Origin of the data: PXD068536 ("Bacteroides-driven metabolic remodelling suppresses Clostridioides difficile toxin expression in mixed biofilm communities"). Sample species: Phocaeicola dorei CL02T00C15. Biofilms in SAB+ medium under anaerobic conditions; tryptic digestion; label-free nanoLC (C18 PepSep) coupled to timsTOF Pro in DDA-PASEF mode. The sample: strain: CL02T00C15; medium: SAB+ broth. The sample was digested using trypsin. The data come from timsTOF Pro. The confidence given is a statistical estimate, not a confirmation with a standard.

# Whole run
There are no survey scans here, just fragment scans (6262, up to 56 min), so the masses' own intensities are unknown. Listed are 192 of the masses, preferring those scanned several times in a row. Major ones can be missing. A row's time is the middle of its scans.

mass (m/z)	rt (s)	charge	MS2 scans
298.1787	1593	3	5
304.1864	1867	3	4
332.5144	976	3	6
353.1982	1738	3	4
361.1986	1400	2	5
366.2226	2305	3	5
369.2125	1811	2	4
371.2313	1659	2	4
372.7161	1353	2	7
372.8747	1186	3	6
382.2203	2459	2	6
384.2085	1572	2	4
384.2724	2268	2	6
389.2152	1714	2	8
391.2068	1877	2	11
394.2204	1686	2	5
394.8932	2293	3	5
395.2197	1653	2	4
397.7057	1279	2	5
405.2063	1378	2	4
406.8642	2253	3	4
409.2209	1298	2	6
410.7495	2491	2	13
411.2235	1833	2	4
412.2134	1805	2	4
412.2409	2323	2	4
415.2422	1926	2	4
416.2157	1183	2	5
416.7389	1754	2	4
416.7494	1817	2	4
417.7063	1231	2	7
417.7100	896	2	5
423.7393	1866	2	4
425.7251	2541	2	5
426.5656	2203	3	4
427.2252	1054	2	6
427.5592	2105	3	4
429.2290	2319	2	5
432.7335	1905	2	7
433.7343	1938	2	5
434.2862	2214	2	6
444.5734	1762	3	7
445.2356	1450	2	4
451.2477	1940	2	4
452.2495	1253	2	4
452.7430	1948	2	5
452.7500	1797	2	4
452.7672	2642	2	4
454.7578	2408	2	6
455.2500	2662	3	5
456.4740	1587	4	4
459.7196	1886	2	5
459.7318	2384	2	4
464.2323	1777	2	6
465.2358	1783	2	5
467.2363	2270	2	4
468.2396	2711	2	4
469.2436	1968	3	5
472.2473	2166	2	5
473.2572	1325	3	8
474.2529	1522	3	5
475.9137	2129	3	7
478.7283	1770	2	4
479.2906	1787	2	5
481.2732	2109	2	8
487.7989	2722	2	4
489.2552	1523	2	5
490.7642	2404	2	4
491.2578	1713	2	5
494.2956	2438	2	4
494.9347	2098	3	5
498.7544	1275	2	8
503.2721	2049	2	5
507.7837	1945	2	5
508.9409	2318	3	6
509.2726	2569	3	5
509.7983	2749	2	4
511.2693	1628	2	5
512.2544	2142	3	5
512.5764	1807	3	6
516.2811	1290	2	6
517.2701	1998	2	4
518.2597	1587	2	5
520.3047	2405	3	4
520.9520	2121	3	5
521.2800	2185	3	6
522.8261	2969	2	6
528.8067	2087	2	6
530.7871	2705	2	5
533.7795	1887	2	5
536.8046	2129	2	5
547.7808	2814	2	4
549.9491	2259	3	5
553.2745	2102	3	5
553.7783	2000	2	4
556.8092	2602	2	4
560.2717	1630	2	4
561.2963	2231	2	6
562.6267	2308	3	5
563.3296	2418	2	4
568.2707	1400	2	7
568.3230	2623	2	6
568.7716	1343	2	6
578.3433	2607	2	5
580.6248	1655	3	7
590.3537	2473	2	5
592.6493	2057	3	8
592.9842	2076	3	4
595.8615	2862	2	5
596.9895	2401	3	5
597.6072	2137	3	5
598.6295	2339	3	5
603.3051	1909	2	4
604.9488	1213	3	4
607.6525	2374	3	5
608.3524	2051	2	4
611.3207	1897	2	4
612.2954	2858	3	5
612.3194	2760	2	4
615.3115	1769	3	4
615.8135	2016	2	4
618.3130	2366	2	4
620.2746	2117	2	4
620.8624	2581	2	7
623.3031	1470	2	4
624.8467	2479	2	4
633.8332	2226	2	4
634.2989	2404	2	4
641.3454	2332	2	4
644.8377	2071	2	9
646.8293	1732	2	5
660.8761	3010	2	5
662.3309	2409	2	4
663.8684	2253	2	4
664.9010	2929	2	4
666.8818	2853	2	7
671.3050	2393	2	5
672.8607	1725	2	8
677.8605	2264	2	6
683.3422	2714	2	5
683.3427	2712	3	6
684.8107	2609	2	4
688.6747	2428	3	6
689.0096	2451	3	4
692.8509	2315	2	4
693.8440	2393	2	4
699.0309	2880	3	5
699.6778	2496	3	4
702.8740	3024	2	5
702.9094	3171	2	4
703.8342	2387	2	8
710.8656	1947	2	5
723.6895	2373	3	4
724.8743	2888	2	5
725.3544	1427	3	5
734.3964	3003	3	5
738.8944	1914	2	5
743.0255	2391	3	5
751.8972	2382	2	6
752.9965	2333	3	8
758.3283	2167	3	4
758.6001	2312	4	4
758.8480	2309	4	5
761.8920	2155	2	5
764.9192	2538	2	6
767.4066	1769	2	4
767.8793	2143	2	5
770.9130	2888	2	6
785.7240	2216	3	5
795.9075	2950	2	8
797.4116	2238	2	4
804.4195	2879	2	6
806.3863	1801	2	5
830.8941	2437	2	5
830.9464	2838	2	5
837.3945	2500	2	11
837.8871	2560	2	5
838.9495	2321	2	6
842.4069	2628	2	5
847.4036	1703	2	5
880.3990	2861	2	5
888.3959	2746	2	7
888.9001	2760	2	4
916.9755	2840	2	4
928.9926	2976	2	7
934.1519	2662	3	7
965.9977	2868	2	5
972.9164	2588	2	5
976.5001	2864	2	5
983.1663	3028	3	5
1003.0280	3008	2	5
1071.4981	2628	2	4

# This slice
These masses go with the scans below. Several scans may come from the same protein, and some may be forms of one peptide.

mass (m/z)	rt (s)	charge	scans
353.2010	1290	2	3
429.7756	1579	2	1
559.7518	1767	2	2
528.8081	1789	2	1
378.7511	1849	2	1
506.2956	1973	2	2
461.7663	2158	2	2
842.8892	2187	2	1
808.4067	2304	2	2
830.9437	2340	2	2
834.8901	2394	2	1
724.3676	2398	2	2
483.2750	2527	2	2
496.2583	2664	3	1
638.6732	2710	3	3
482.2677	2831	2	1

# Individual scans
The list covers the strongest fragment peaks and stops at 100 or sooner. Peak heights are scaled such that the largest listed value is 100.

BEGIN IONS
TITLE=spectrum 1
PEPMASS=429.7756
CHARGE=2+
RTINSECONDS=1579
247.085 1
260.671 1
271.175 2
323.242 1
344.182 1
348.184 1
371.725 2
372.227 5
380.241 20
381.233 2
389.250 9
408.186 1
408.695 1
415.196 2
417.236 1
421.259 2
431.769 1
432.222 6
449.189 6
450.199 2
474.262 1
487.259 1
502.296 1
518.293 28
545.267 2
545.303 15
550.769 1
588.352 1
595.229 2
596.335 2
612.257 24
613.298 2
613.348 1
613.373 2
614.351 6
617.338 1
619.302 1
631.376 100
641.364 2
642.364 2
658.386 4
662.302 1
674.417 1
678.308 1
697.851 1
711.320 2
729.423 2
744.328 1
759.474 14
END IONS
Proposed peptide: VKLETLR
Confidence: almost certain, 98%
From: GatB/YqeY domain-containing protein (RVH45_10390, A0AAE4LUK1)
Ions assigned: y2-NH3 271.18 | b3-H2O 323.24 | internal-LET 344.18 | y6-NH3++ 371.73 | y3-NH3 372.23 | y6++ 380.24 | y3 389.25 | parent-NH3++ 421.26 | y4 518.29 | y5-H2O 613.37 | y5-NH3 614.35 | y5 631.38 | y6 759.47

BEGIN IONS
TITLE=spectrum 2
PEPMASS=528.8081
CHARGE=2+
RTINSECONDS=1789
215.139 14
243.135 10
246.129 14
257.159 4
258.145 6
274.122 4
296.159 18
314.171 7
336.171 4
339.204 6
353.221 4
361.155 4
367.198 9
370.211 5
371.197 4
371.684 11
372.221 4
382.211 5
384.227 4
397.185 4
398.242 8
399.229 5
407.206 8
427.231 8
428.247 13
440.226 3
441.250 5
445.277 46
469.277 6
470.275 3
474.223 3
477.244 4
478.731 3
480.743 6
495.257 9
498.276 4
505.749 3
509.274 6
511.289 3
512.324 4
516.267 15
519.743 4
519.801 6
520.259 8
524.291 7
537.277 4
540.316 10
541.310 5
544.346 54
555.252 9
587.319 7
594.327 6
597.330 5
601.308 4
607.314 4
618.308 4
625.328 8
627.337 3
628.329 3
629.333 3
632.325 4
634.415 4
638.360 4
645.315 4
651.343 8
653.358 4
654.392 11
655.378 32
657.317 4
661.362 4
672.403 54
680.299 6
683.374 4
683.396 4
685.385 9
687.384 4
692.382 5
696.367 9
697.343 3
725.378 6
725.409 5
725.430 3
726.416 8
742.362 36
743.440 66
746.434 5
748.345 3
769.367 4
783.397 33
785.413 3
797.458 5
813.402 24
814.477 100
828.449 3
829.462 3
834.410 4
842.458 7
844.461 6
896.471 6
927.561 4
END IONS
Proposed peptide: ELAAQVGIQK
Confidence: almost certain, 99%
From: Xaa-Pro aminopeptidase (FSA04_22210, A0A5C6KC21)
Ions assigned: a2 215.14 | b2 243.14 | y2-H2O 257.16 | y2-NH3 258.15 | b3-H2O 296.16 | b3 314.17 | b4-H2O 367.20 | internal-AAQV 370.21 | y7++ 372.22 | internal-QVGI 398.24 | y8-NH3++ 399.23 | y4-NH3 428.25 | y4 445.28 | b5-H2O 495.26 | parent-H2O++ 519.80 | y5 544.35 | b6-H2O 594.33 | b7-H2O 651.34 | y6-NH3 655.38 | y6 672.40 | y7-NH3 726.42 | y7 743.44 | y8-NH3 797.46 | y8 814.48 | y9 927.56

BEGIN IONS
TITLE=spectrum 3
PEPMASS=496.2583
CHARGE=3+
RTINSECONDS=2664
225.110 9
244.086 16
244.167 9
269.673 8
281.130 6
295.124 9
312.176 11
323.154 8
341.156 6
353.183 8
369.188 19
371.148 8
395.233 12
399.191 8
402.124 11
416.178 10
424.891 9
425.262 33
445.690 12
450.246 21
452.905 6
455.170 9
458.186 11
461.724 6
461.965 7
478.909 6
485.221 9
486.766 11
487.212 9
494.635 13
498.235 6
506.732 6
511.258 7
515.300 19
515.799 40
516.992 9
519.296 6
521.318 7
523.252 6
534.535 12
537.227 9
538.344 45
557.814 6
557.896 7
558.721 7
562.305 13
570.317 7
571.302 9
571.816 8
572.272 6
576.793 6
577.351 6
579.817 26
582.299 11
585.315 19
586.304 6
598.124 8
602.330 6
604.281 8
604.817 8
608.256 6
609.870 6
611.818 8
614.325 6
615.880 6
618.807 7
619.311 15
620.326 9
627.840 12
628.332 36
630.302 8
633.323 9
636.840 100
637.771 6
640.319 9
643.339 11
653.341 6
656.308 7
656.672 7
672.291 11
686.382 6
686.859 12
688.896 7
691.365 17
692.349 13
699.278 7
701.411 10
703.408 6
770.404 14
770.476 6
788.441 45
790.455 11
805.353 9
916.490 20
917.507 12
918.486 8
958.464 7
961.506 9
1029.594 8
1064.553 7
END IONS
Proposed peptide: DVNELQSYLIHR
Confidence: almost certain, 99%
From: beta-N-acetylhexosaminidase (FSA04_06635, A0A5C6L8R9)
Ions assigned: y4++ 269.67 | y2 312.18 | y10+++ 424.89 | y3 425.26 | y7-NH3++ 450.25 | b4 458.19 | y8++ 515.30 | y4-NH3 521.32 | y4 538.34 | y9-NH3++ 571.30 | y9++ 579.82 | y10-H2O++ 627.84 | y10-NH3++ 628.33 | y10++ 636.84 | y11++ 686.38 | y5 701.41 | y6 788.44 | y7 916.49 | y8 1029.59

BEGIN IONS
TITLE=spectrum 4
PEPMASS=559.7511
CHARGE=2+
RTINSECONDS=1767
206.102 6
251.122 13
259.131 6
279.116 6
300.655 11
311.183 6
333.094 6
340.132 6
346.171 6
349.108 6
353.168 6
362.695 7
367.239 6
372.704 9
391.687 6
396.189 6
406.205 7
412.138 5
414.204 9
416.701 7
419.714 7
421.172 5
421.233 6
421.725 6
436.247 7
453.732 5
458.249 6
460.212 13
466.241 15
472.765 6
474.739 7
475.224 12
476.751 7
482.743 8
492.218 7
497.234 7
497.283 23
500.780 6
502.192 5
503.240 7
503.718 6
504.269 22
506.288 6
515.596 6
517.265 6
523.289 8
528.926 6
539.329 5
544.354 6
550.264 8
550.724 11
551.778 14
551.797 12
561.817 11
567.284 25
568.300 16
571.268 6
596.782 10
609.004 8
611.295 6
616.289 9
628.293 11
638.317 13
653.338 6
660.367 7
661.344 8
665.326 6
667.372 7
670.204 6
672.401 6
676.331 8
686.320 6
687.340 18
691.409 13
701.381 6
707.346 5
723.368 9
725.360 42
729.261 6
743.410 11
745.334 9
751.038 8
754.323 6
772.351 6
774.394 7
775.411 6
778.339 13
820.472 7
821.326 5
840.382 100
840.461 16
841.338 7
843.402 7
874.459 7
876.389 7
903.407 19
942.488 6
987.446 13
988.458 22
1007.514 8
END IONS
Proposed peptide: MFDSATYQR
Confidence: almost certain, 99%
From: Xaa-Pro aminopeptidase (FSA04_22210, A0A5C6KC21)
Ions assigned: a2 251.12 | b2 279.12 | internal-FDSA 421.17 | y3 466.24 | y4-NH3 550.26 | y4 567.28 | y5 638.32 | y6-H2O 707.35 | y6 725.36 | y7 840.38 | y8 987.45

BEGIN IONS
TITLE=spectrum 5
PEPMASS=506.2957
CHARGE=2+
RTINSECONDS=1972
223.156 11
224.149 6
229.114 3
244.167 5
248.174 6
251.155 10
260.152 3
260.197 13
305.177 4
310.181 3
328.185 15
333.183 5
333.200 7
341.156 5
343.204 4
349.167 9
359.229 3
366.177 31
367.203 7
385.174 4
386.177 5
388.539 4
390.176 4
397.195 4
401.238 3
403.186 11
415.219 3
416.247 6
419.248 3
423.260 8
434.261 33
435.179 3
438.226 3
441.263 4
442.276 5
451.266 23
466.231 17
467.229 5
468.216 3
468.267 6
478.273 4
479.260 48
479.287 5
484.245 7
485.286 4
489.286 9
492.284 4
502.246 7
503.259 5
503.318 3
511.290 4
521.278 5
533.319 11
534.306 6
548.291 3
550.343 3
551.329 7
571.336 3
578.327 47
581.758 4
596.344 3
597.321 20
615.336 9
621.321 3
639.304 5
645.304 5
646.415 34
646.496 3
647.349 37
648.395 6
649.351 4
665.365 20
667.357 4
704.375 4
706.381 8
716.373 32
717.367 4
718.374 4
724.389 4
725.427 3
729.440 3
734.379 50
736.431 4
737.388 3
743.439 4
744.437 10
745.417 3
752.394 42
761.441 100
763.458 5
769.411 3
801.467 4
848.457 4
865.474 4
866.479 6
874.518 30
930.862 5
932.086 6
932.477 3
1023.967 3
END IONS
Proposed peptide: HIDIVSSIK
Confidence: almost certain, 99%
From: Diguanylate cyclase (CE91St7_42740, A0AA37KIR3)
Ions assigned: a2 223.16 | b2 251.16 | y2 260.20 | internal-DIV 328.19 | b6++ 333.18 | b3 366.18 | internal-DIVS 415.22 | y4-H2O 416.25 | y4 434.26 | a4 451.27 | b4 479.26 | y5 533.32 | b5 578.33 | y6 646.42 | b6-H2O 647.35 | b6 665.37 | b7-H2O 734.38 | y7-H2O 743.44 | b7 752.39 | y7 761.44 | b8 865.47 | y8 874.52

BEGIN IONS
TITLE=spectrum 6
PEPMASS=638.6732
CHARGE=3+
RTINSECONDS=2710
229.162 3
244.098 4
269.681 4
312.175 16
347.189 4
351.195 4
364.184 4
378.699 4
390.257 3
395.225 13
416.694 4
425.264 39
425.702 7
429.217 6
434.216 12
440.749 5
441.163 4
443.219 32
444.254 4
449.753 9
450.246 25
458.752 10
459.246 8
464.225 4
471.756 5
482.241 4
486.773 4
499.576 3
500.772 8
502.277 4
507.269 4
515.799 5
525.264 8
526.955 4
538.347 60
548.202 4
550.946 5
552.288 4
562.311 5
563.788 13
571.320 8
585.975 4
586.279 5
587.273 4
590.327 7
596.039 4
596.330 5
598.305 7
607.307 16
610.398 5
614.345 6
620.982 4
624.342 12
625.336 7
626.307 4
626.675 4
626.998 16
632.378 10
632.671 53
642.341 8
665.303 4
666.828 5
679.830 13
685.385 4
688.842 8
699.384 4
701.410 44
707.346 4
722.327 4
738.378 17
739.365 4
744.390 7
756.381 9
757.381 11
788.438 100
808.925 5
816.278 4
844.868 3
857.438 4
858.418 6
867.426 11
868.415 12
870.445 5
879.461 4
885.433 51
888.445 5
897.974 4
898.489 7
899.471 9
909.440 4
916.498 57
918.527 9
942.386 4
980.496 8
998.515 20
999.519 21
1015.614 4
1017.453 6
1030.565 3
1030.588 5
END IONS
Against scan 3, the neutral mass is about 427.24 Da heavier. Shared peaks include that scan's y2, y3, y4, y4++, y5, y6 and y7. Moved by the same mass: that scan's b4 to 885.43 (b8 here).
Proposed peptide: EGLKDVNELQSYLIHR
Confidence: almost certain, 99%
From: beta-N-acetylhexosaminidase (FSA04_06635, A0A5C6L8R9)
Ions assigned: y4++ 269.68 | y2 312.18 | internal-SYL 364.18 | b7++ 378.70 | y3 425.26 | b8-H2O++ 434.22 | b8++ 443.22 | y7-H2O++ 449.75 | y7-NH3++ 450.25 | y7++ 458.75 | b5-H2O 525.26 | y4 538.35 | b10++ 563.79 | b11-H2O++ 598.31 | b11++ 607.31 | b6-H2O 624.34 | parent-H2O+++ 632.67 | b6 642.34 | b12-H2O++ 679.83 | b12++ 688.84 | y5 701.41 | b7-H2O 738.38 | b7-NH3 739.37 | b7 756.38 | y6 788.44 | a8 857.44 | b8-H2O 867.43 | b8-NH3 868.42 | b15++ 870.45 | b8 885.43 | y7-H2O 898.49 | y7-NH3 899.47 | y7 916.50 | b9-H2O 980.50 | b9 998.52 | b9 iso1 999.52

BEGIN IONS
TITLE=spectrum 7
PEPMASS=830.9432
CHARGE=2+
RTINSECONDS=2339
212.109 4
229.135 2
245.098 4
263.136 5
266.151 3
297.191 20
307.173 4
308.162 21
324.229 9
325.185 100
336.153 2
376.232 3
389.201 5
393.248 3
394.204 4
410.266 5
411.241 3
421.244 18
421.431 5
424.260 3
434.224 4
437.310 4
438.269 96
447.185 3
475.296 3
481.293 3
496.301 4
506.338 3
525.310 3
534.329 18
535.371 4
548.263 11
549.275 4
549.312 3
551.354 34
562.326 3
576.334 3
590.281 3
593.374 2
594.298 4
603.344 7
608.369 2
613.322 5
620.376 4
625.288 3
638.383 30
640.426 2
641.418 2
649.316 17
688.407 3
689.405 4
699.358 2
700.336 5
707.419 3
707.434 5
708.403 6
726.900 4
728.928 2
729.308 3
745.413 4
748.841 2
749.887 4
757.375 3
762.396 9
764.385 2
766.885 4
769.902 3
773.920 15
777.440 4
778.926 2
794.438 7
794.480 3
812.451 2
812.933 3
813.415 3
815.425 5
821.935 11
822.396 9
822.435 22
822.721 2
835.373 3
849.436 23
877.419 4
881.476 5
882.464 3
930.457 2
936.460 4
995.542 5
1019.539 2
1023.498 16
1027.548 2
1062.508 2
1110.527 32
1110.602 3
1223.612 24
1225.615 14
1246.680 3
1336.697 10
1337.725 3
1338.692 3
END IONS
Proposed peptide: NPIIISSSSLTNSAEK
Confidence: almost certain, 99%
From: Diguanylate cyclase (CE91St7_42740, A0AA37KIR3)
Ions assigned: a3 297.19 | b3-H2O 307.17 | b3-NH3 308.16 | internal-PII 324.23 | b3 325.19 | internal-SSLT 389.20 | b4-NH3 421.24 | y4 434.22 | internal-PIII 437.31 | b4 438.27 | b5-NH3 534.33 | y5 548.26 | b5 551.35 | b6-H2O 620.38 | b6 638.38 | y6 649.32 | b7-H2O 707.42 | b7-NH3 708.40 | y7 762.40 | y15++ 773.92 | b8-H2O 794.44 | b8 812.45 | parent-H2O++ 821.94 | parent-NH3++ 822.44 | y8 849.44 | b9-H2O 881.48 | b9-NH3 882.46 | y9 936.46 | b10-NH3 995.54 | y10 1023.50 | y11 1110.53 | y12 1223.61 | y13 1336.70

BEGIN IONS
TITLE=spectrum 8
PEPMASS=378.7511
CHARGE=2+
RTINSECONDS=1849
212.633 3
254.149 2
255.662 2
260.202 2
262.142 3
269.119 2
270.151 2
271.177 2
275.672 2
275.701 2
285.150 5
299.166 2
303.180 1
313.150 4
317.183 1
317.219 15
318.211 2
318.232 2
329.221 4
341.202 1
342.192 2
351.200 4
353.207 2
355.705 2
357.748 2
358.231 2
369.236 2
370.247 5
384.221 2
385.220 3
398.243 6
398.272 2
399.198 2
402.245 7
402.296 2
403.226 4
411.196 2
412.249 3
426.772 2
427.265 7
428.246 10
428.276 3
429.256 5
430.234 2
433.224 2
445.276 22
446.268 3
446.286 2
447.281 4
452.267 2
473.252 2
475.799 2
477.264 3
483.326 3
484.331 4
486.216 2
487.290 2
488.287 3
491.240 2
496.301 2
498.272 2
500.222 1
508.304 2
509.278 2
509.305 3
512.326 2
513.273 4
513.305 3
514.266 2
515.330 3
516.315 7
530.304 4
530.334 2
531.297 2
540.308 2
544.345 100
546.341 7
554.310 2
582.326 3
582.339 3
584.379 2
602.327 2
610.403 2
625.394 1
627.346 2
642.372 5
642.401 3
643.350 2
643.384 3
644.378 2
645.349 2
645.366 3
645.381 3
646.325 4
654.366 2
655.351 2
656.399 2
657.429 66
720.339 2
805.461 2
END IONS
Proposed peptide: VLVQGLK
Confidence: almost certain, 98%
From: Xaa-Pro aminopeptidase (FSA04_22210, A0A5C6KC21)
Ions assigned: y2 260.20 | y3 317.22 | y6++ 329.22 | internal-LVQG 398.24 | y4-H2O 427.27 | y4-NH3 428.25 | y4 445.28 | y5 544.35 | b6 610.40 | y6 657.43

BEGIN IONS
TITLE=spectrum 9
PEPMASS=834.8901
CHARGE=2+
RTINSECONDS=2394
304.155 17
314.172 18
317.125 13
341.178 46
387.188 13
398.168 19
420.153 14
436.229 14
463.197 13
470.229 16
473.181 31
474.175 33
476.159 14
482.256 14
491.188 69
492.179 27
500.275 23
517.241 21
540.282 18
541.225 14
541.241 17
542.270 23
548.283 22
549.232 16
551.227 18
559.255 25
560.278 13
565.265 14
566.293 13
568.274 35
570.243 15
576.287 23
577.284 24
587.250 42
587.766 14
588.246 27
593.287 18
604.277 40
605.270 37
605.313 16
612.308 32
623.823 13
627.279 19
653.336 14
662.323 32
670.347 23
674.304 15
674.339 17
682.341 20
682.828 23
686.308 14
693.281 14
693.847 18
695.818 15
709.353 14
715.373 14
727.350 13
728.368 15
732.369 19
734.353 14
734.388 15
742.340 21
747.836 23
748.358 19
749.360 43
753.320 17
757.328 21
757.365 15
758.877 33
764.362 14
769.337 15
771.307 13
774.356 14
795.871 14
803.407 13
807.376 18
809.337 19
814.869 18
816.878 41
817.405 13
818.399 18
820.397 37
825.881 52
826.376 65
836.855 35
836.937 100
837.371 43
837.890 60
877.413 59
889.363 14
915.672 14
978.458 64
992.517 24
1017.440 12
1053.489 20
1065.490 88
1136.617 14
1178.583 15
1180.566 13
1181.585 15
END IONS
Proposed peptide: SSMNALSTGASNPFER
Confidence: almost certain, 99%
From: Diguanylate cyclase (CE91St7_42740, A0AA37KIR3)
Ions assigned: internal-MNA 317.13 | b4 420.15 | a5 463.20 | b5-H2O 473.18 | b5-NH3 474.18 | b5 491.19 | y4 548.28 | b6-NH3 587.25 | b6 604.28 | y5 662.32 | y13++ 682.34 | y6 749.36 | b8-H2O 774.36 | y7 820.40 | parent-H2O++ 825.88 | parent-NH3++ 826.38 | y8 877.41 | y9 978.46 | y10 1065.49 | y11 1178.58

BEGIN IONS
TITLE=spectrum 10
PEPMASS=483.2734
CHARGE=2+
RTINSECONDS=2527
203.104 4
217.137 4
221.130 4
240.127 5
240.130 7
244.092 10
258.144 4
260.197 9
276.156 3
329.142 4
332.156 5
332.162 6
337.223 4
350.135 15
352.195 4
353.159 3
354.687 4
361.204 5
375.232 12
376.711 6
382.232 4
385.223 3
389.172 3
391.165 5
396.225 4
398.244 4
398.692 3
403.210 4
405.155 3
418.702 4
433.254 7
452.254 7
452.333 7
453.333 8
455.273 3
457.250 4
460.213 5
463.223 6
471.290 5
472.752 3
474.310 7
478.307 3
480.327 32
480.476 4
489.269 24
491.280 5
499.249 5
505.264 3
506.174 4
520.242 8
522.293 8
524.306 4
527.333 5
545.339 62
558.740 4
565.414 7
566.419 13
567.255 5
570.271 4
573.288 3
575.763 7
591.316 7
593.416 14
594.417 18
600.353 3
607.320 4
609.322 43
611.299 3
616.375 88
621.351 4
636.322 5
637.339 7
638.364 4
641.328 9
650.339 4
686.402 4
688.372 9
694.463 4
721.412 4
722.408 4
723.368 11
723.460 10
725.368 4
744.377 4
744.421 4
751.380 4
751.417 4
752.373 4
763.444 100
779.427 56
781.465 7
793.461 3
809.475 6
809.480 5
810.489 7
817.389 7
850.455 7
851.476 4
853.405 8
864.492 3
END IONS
Proposed peptide: TTFAGLSLR
Confidence: almost certain, 99%
From: Diguanylate cyclase (CE91St7_42740, A0AA37KIR3)
Ions assigned: b2 203.10 | internal-GLS 258.14 | b3-H2O 332.16 | y3 375.23 | y7++ 382.23 | b5-H2O 460.21 | y4-NH3 471.29 | y5-H2O 527.33 | y5 545.34 | b6 591.32 | y6 616.38 | y7 763.44 | y8 864.49
Probable co-eluting peptide: LRPLIESFGGVEK, 3+, precursor 482.28. Ions: y2 276.16 | b4 480.33 | y5 489.27 | b5 593.42 | y7 723.37

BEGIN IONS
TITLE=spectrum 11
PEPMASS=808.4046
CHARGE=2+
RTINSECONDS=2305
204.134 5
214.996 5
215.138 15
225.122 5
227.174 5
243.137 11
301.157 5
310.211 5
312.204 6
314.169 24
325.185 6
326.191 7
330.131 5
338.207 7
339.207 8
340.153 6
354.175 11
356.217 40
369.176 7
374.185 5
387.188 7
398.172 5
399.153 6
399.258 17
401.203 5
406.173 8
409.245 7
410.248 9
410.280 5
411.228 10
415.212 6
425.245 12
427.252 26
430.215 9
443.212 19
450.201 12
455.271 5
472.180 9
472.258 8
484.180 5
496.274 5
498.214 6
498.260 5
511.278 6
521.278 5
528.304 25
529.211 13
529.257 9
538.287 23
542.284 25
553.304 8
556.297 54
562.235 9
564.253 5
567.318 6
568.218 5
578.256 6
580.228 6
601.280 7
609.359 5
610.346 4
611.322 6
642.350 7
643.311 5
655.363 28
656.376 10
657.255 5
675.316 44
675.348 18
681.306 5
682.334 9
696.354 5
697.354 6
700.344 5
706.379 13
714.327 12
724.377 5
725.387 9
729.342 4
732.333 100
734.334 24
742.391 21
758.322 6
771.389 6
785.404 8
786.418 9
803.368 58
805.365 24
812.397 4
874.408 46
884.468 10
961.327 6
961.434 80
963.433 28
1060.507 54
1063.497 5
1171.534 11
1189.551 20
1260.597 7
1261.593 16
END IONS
Proposed peptide: EIIAEVSAAGPQDMGK
Confidence: almost certain, 99%
From: GatB/YqeY domain-containing protein (RVH45_10390, A0AAE4LUK1)
Ions assigned: y2 204.13 | a2 215.14 | b2-H2O 225.12 | internal-II 227.17 | b2 243.14 | internal-IAE 314.17 | b3-H2O 338.21 | internal-AGPQ 354.18 | b3 356.22 | internal-AEVS 387.19 | a4 399.26 | b4-H2O 409.25 | b4 427.25 | y4 450.20 | a5 528.30 | internal-PQDMG 529.21 | b5-H2O 538.29 | b5 556.30 | y5 578.26 | b6 655.36 | y6 675.32 | y7-H2O 714.33 | b7-H2O 724.38 | y7 732.33 | b7 742.39 | y8 803.37 | y9 874.41 | b9 884.47 | y10 961.43 | y11 1060.51 | y12-H2O 1171.53 | y12 1189.55 | y13 1260.60

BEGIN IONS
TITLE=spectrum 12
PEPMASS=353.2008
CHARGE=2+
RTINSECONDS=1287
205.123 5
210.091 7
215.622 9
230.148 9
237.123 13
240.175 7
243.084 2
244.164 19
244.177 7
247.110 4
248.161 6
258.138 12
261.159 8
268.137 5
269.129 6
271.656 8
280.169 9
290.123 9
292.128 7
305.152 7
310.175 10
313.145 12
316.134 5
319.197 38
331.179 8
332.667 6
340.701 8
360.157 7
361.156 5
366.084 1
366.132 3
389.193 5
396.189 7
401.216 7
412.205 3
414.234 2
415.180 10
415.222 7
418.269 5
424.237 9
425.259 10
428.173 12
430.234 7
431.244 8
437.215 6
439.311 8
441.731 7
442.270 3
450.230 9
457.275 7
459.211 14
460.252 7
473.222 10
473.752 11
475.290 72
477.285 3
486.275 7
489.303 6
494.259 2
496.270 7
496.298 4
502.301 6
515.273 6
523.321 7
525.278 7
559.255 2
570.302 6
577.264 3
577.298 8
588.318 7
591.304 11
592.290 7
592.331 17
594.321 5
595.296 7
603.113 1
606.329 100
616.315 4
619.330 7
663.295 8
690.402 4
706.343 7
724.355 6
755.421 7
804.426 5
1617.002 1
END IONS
Proposed peptide: VMGVATK
Confidence: almost certain, 99%
From: GatB/YqeY domain-containing protein (RVH45_10390, A0AAE4LUK1)
Ions assigned: y2-H2O 230.15 | y2 248.16 | y3 319.20 | y4 418.27 | y5-H2O 457.28 | y5 475.29 | y6-H2O 588.32 | y6 606.33

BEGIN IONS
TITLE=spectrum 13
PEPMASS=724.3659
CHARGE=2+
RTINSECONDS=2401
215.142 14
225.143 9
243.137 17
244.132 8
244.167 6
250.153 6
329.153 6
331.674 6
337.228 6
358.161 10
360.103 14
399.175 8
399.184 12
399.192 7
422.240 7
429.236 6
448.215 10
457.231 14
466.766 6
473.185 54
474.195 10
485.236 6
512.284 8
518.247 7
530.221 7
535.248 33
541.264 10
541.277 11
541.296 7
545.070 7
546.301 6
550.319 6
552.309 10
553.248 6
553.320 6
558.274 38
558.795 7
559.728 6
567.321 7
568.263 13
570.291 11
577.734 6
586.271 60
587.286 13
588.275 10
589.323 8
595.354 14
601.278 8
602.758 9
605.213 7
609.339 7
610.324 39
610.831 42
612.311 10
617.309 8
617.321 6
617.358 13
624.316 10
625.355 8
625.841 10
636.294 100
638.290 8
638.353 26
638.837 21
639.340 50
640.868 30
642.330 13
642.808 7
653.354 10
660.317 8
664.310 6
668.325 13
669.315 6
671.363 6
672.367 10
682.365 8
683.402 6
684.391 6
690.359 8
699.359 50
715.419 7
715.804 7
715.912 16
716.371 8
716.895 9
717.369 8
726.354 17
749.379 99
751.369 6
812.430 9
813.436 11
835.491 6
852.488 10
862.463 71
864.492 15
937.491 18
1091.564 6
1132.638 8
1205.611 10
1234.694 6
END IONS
Proposed peptide: LEDDILITSEGSR
Confidence: almost certain, 99%
From: Xaa-Pro aminopeptidase (FSA04_22210, A0A5C6KC21)
Ions assigned: a2 215.14 | b3 358.16 | internal-EDD 360.10 | y4 448.22 | internal-DDIL 457.23 | b4 473.19 | y5 535.25 | a5 558.27 | b5-H2O 568.26 | b5 586.27 | y6 636.29 | a6 671.36 | b6 699.36 | y7 749.38 | y8 862.46 | y11 1205.61

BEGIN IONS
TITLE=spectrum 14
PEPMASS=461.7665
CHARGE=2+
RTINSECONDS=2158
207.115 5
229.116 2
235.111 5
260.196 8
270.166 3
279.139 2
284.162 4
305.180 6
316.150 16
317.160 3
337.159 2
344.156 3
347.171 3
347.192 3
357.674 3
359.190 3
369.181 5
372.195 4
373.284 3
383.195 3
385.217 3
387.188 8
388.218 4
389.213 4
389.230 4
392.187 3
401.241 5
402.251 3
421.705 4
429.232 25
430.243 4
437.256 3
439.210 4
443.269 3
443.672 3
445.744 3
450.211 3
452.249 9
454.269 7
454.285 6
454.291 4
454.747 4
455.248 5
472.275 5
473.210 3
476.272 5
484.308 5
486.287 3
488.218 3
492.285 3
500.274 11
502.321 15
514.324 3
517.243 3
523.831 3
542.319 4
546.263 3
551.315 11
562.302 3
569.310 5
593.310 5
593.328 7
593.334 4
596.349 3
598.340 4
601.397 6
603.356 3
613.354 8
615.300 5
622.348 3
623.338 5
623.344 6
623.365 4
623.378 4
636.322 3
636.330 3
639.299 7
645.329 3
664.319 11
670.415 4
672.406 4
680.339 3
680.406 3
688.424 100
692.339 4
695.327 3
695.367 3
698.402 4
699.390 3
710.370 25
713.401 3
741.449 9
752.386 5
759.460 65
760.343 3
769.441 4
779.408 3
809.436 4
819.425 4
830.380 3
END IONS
Proposed peptide: YASVELIK
Confidence: almost certain, 99%
From: Xaa-Pro aminopeptidase (FSA04_22210, A0A5C6KC21)
Ions assigned: a2 207.12 | b2 235.11 | y2 260.20 | internal-SVE 316.15 | y3 373.28 | internal-ASVE 387.19 | internal-SVEL 429.23 | y4-H2O 484.31 | y4 502.32 | y5 601.40 | b6-H2O 645.33 | y6-H2O 670.42 | y6 688.42 | y7-H2O 741.45 | y7 759.46

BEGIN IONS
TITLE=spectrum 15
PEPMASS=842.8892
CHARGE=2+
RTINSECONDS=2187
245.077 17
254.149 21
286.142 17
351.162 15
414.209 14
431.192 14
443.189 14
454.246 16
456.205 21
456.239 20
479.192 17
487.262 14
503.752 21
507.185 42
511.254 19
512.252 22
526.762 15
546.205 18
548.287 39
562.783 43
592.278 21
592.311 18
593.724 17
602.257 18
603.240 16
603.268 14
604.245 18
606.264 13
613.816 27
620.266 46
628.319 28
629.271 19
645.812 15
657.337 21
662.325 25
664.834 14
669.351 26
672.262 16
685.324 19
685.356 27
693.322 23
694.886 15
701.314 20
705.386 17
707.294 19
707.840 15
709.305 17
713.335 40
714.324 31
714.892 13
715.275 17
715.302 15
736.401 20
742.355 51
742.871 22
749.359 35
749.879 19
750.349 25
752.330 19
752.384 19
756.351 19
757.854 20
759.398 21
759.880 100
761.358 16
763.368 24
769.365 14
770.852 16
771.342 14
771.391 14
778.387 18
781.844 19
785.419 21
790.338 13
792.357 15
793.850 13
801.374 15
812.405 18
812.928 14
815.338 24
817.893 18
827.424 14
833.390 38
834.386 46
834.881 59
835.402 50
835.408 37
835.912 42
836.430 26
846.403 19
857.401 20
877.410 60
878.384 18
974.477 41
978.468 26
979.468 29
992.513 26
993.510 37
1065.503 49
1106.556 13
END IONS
Compared with scan 9, the neutral mass is about 16.00 Da heavier. Shared peaks include scan 9's y4, y5, y6, y8, y9 and y10. Moved by the same mass: that scan's b5 to 507.19, b6 to 620.27.
Proposed peptide: SSM[Oxidation]NALSTGASNPFER
Confidence: highly likely, 90%
From: Diguanylate cyclase (CE91St7_42740, A0AA37KIR3)
Ions assigned: b5-CH4SO 443.19 | a5 479.19 | b5 507.19 | y4 548.29 | a6 592.28 | b6-H2O 602.26 | b6-NH3 603.24 | b6 620.27 | y5 662.33 | b7 707.29 | y6 749.36 | b8-H2O 790.34 | b9-CH4SO 801.37 | parent-NH3++ 834.39 | parent-NH3++ iso1 834.88 | y8 877.41 | y9 978.47 | y9 iso1 979.47 | y10 1065.50

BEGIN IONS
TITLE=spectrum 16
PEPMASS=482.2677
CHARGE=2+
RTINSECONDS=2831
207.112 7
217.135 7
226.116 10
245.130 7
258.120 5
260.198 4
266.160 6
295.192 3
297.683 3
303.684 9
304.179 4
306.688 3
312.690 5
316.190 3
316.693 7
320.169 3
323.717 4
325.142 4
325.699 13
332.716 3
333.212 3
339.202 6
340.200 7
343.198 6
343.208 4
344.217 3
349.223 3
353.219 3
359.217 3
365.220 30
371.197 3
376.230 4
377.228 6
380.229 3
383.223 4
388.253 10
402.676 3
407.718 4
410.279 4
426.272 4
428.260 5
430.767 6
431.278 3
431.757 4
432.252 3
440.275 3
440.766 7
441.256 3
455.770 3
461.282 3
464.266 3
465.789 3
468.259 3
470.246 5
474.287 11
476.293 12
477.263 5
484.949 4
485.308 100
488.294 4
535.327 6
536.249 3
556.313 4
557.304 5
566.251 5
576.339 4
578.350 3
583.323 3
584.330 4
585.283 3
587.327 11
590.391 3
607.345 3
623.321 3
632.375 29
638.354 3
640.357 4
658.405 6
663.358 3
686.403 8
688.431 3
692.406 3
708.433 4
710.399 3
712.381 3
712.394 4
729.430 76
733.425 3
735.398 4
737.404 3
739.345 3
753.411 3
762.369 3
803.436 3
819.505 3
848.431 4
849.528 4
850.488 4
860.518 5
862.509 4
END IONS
Proposed peptide: SFPFPQLK
Confidence: almost certain, 99%
From: Xaa-Pro aminopeptidase (FSA04_22210, A0A5C6KC21)
Ions assigned: a2 207.11 | internal-FP-CO 217.14 | internal-FP 245.13 | y2 260.20 | y5++ 316.69 | internal-PQL 339.20 | y6++ 365.22 | y3 388.25 | y4 485.31 | internal-PFPQL 583.32 | y5 632.38 | y6-NH3 712.39 | y6 729.43

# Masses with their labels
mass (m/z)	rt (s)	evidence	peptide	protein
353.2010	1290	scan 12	VMGVATK	GatB/YqeY domain-containing protein (A0AAE4LUK1)
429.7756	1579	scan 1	VKLETLR	GatB/YqeY domain-containing protein (A0AAE4LUK1)
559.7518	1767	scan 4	MFDSATYQR	Xaa-Pro aminopeptidase (A0A5C6KC21)
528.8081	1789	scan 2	ELAAQVGIQK	Xaa-Pro aminopeptidase (A0A5C6KC21)
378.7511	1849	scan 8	VLVQGLK	Xaa-Pro aminopeptidase (A0A5C6KC21)
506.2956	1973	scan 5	HIDIVSSIK	Diguanylate cyclase (A0AA37KIR3)
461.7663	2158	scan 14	YASVELIK	Xaa-Pro aminopeptidase (A0A5C6KC21)
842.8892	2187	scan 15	SSM[Oxidation]NALSTGASNPFER	Diguanylate cyclase (A0AA37KIR3)
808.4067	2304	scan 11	EIIAEVSAAGPQDMGK	GatB/YqeY domain-containing protein (A0AAE4LUK1)
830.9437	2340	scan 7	NPIIISSSSLTNSAEK	Diguanylate cyclase (A0AA37KIR3)
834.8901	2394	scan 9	SSMNALSTGASNPFER	Diguanylate cyclase (A0AA37KIR3)
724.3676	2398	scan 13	LEDDILITSEGSR	Xaa-Pro aminopeptidase (A0A5C6KC21)
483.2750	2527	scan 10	TTFAGLSLR	Diguanylate cyclase (A0AA37KIR3)
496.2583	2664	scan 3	DVNELQSYLIHR	beta-N-acetylhexosaminidase (A0A5C6L8R9)
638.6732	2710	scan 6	EGLKDVNELQSYLIHR	beta-N-acetylhexosaminidase (A0A5C6L8R9)
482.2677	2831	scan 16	SFPFPQLK	Xaa-Pro aminopeptidase (A0A5C6KC21)

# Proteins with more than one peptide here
- Scans 1, 11 and 12: 3 peptides of GatB/YqeY domain-containing protein (RVH45_10390, A0AAE4LUK1). These scans cover residues 21-27 and 107-129 of its 149 residues.
- Scans 2, 4, 8, 13, 14 and 16: 6 peptides of Xaa-Pro aminopeptidase (FSA04_22210, A0A5C6KC21). These scans cover residues 1-9, 93-110, 151-158, 309-315 and 431-443 of its 463 residues.
- Scans 3 and 6: 2 peptides of beta-N-acetylhexosaminidase (FSA04_06635, A0A5C6L8R9). These scans cover residues 340-355 of its 684 residues.
- Scans 5, 7, 9, 10 and 15: 4 peptides of Diguanylate cyclase (CE91St7_42740, A0AA37KIR3). These scans cover residues 17-41, 158-166 and 309-324 of its 335 residues.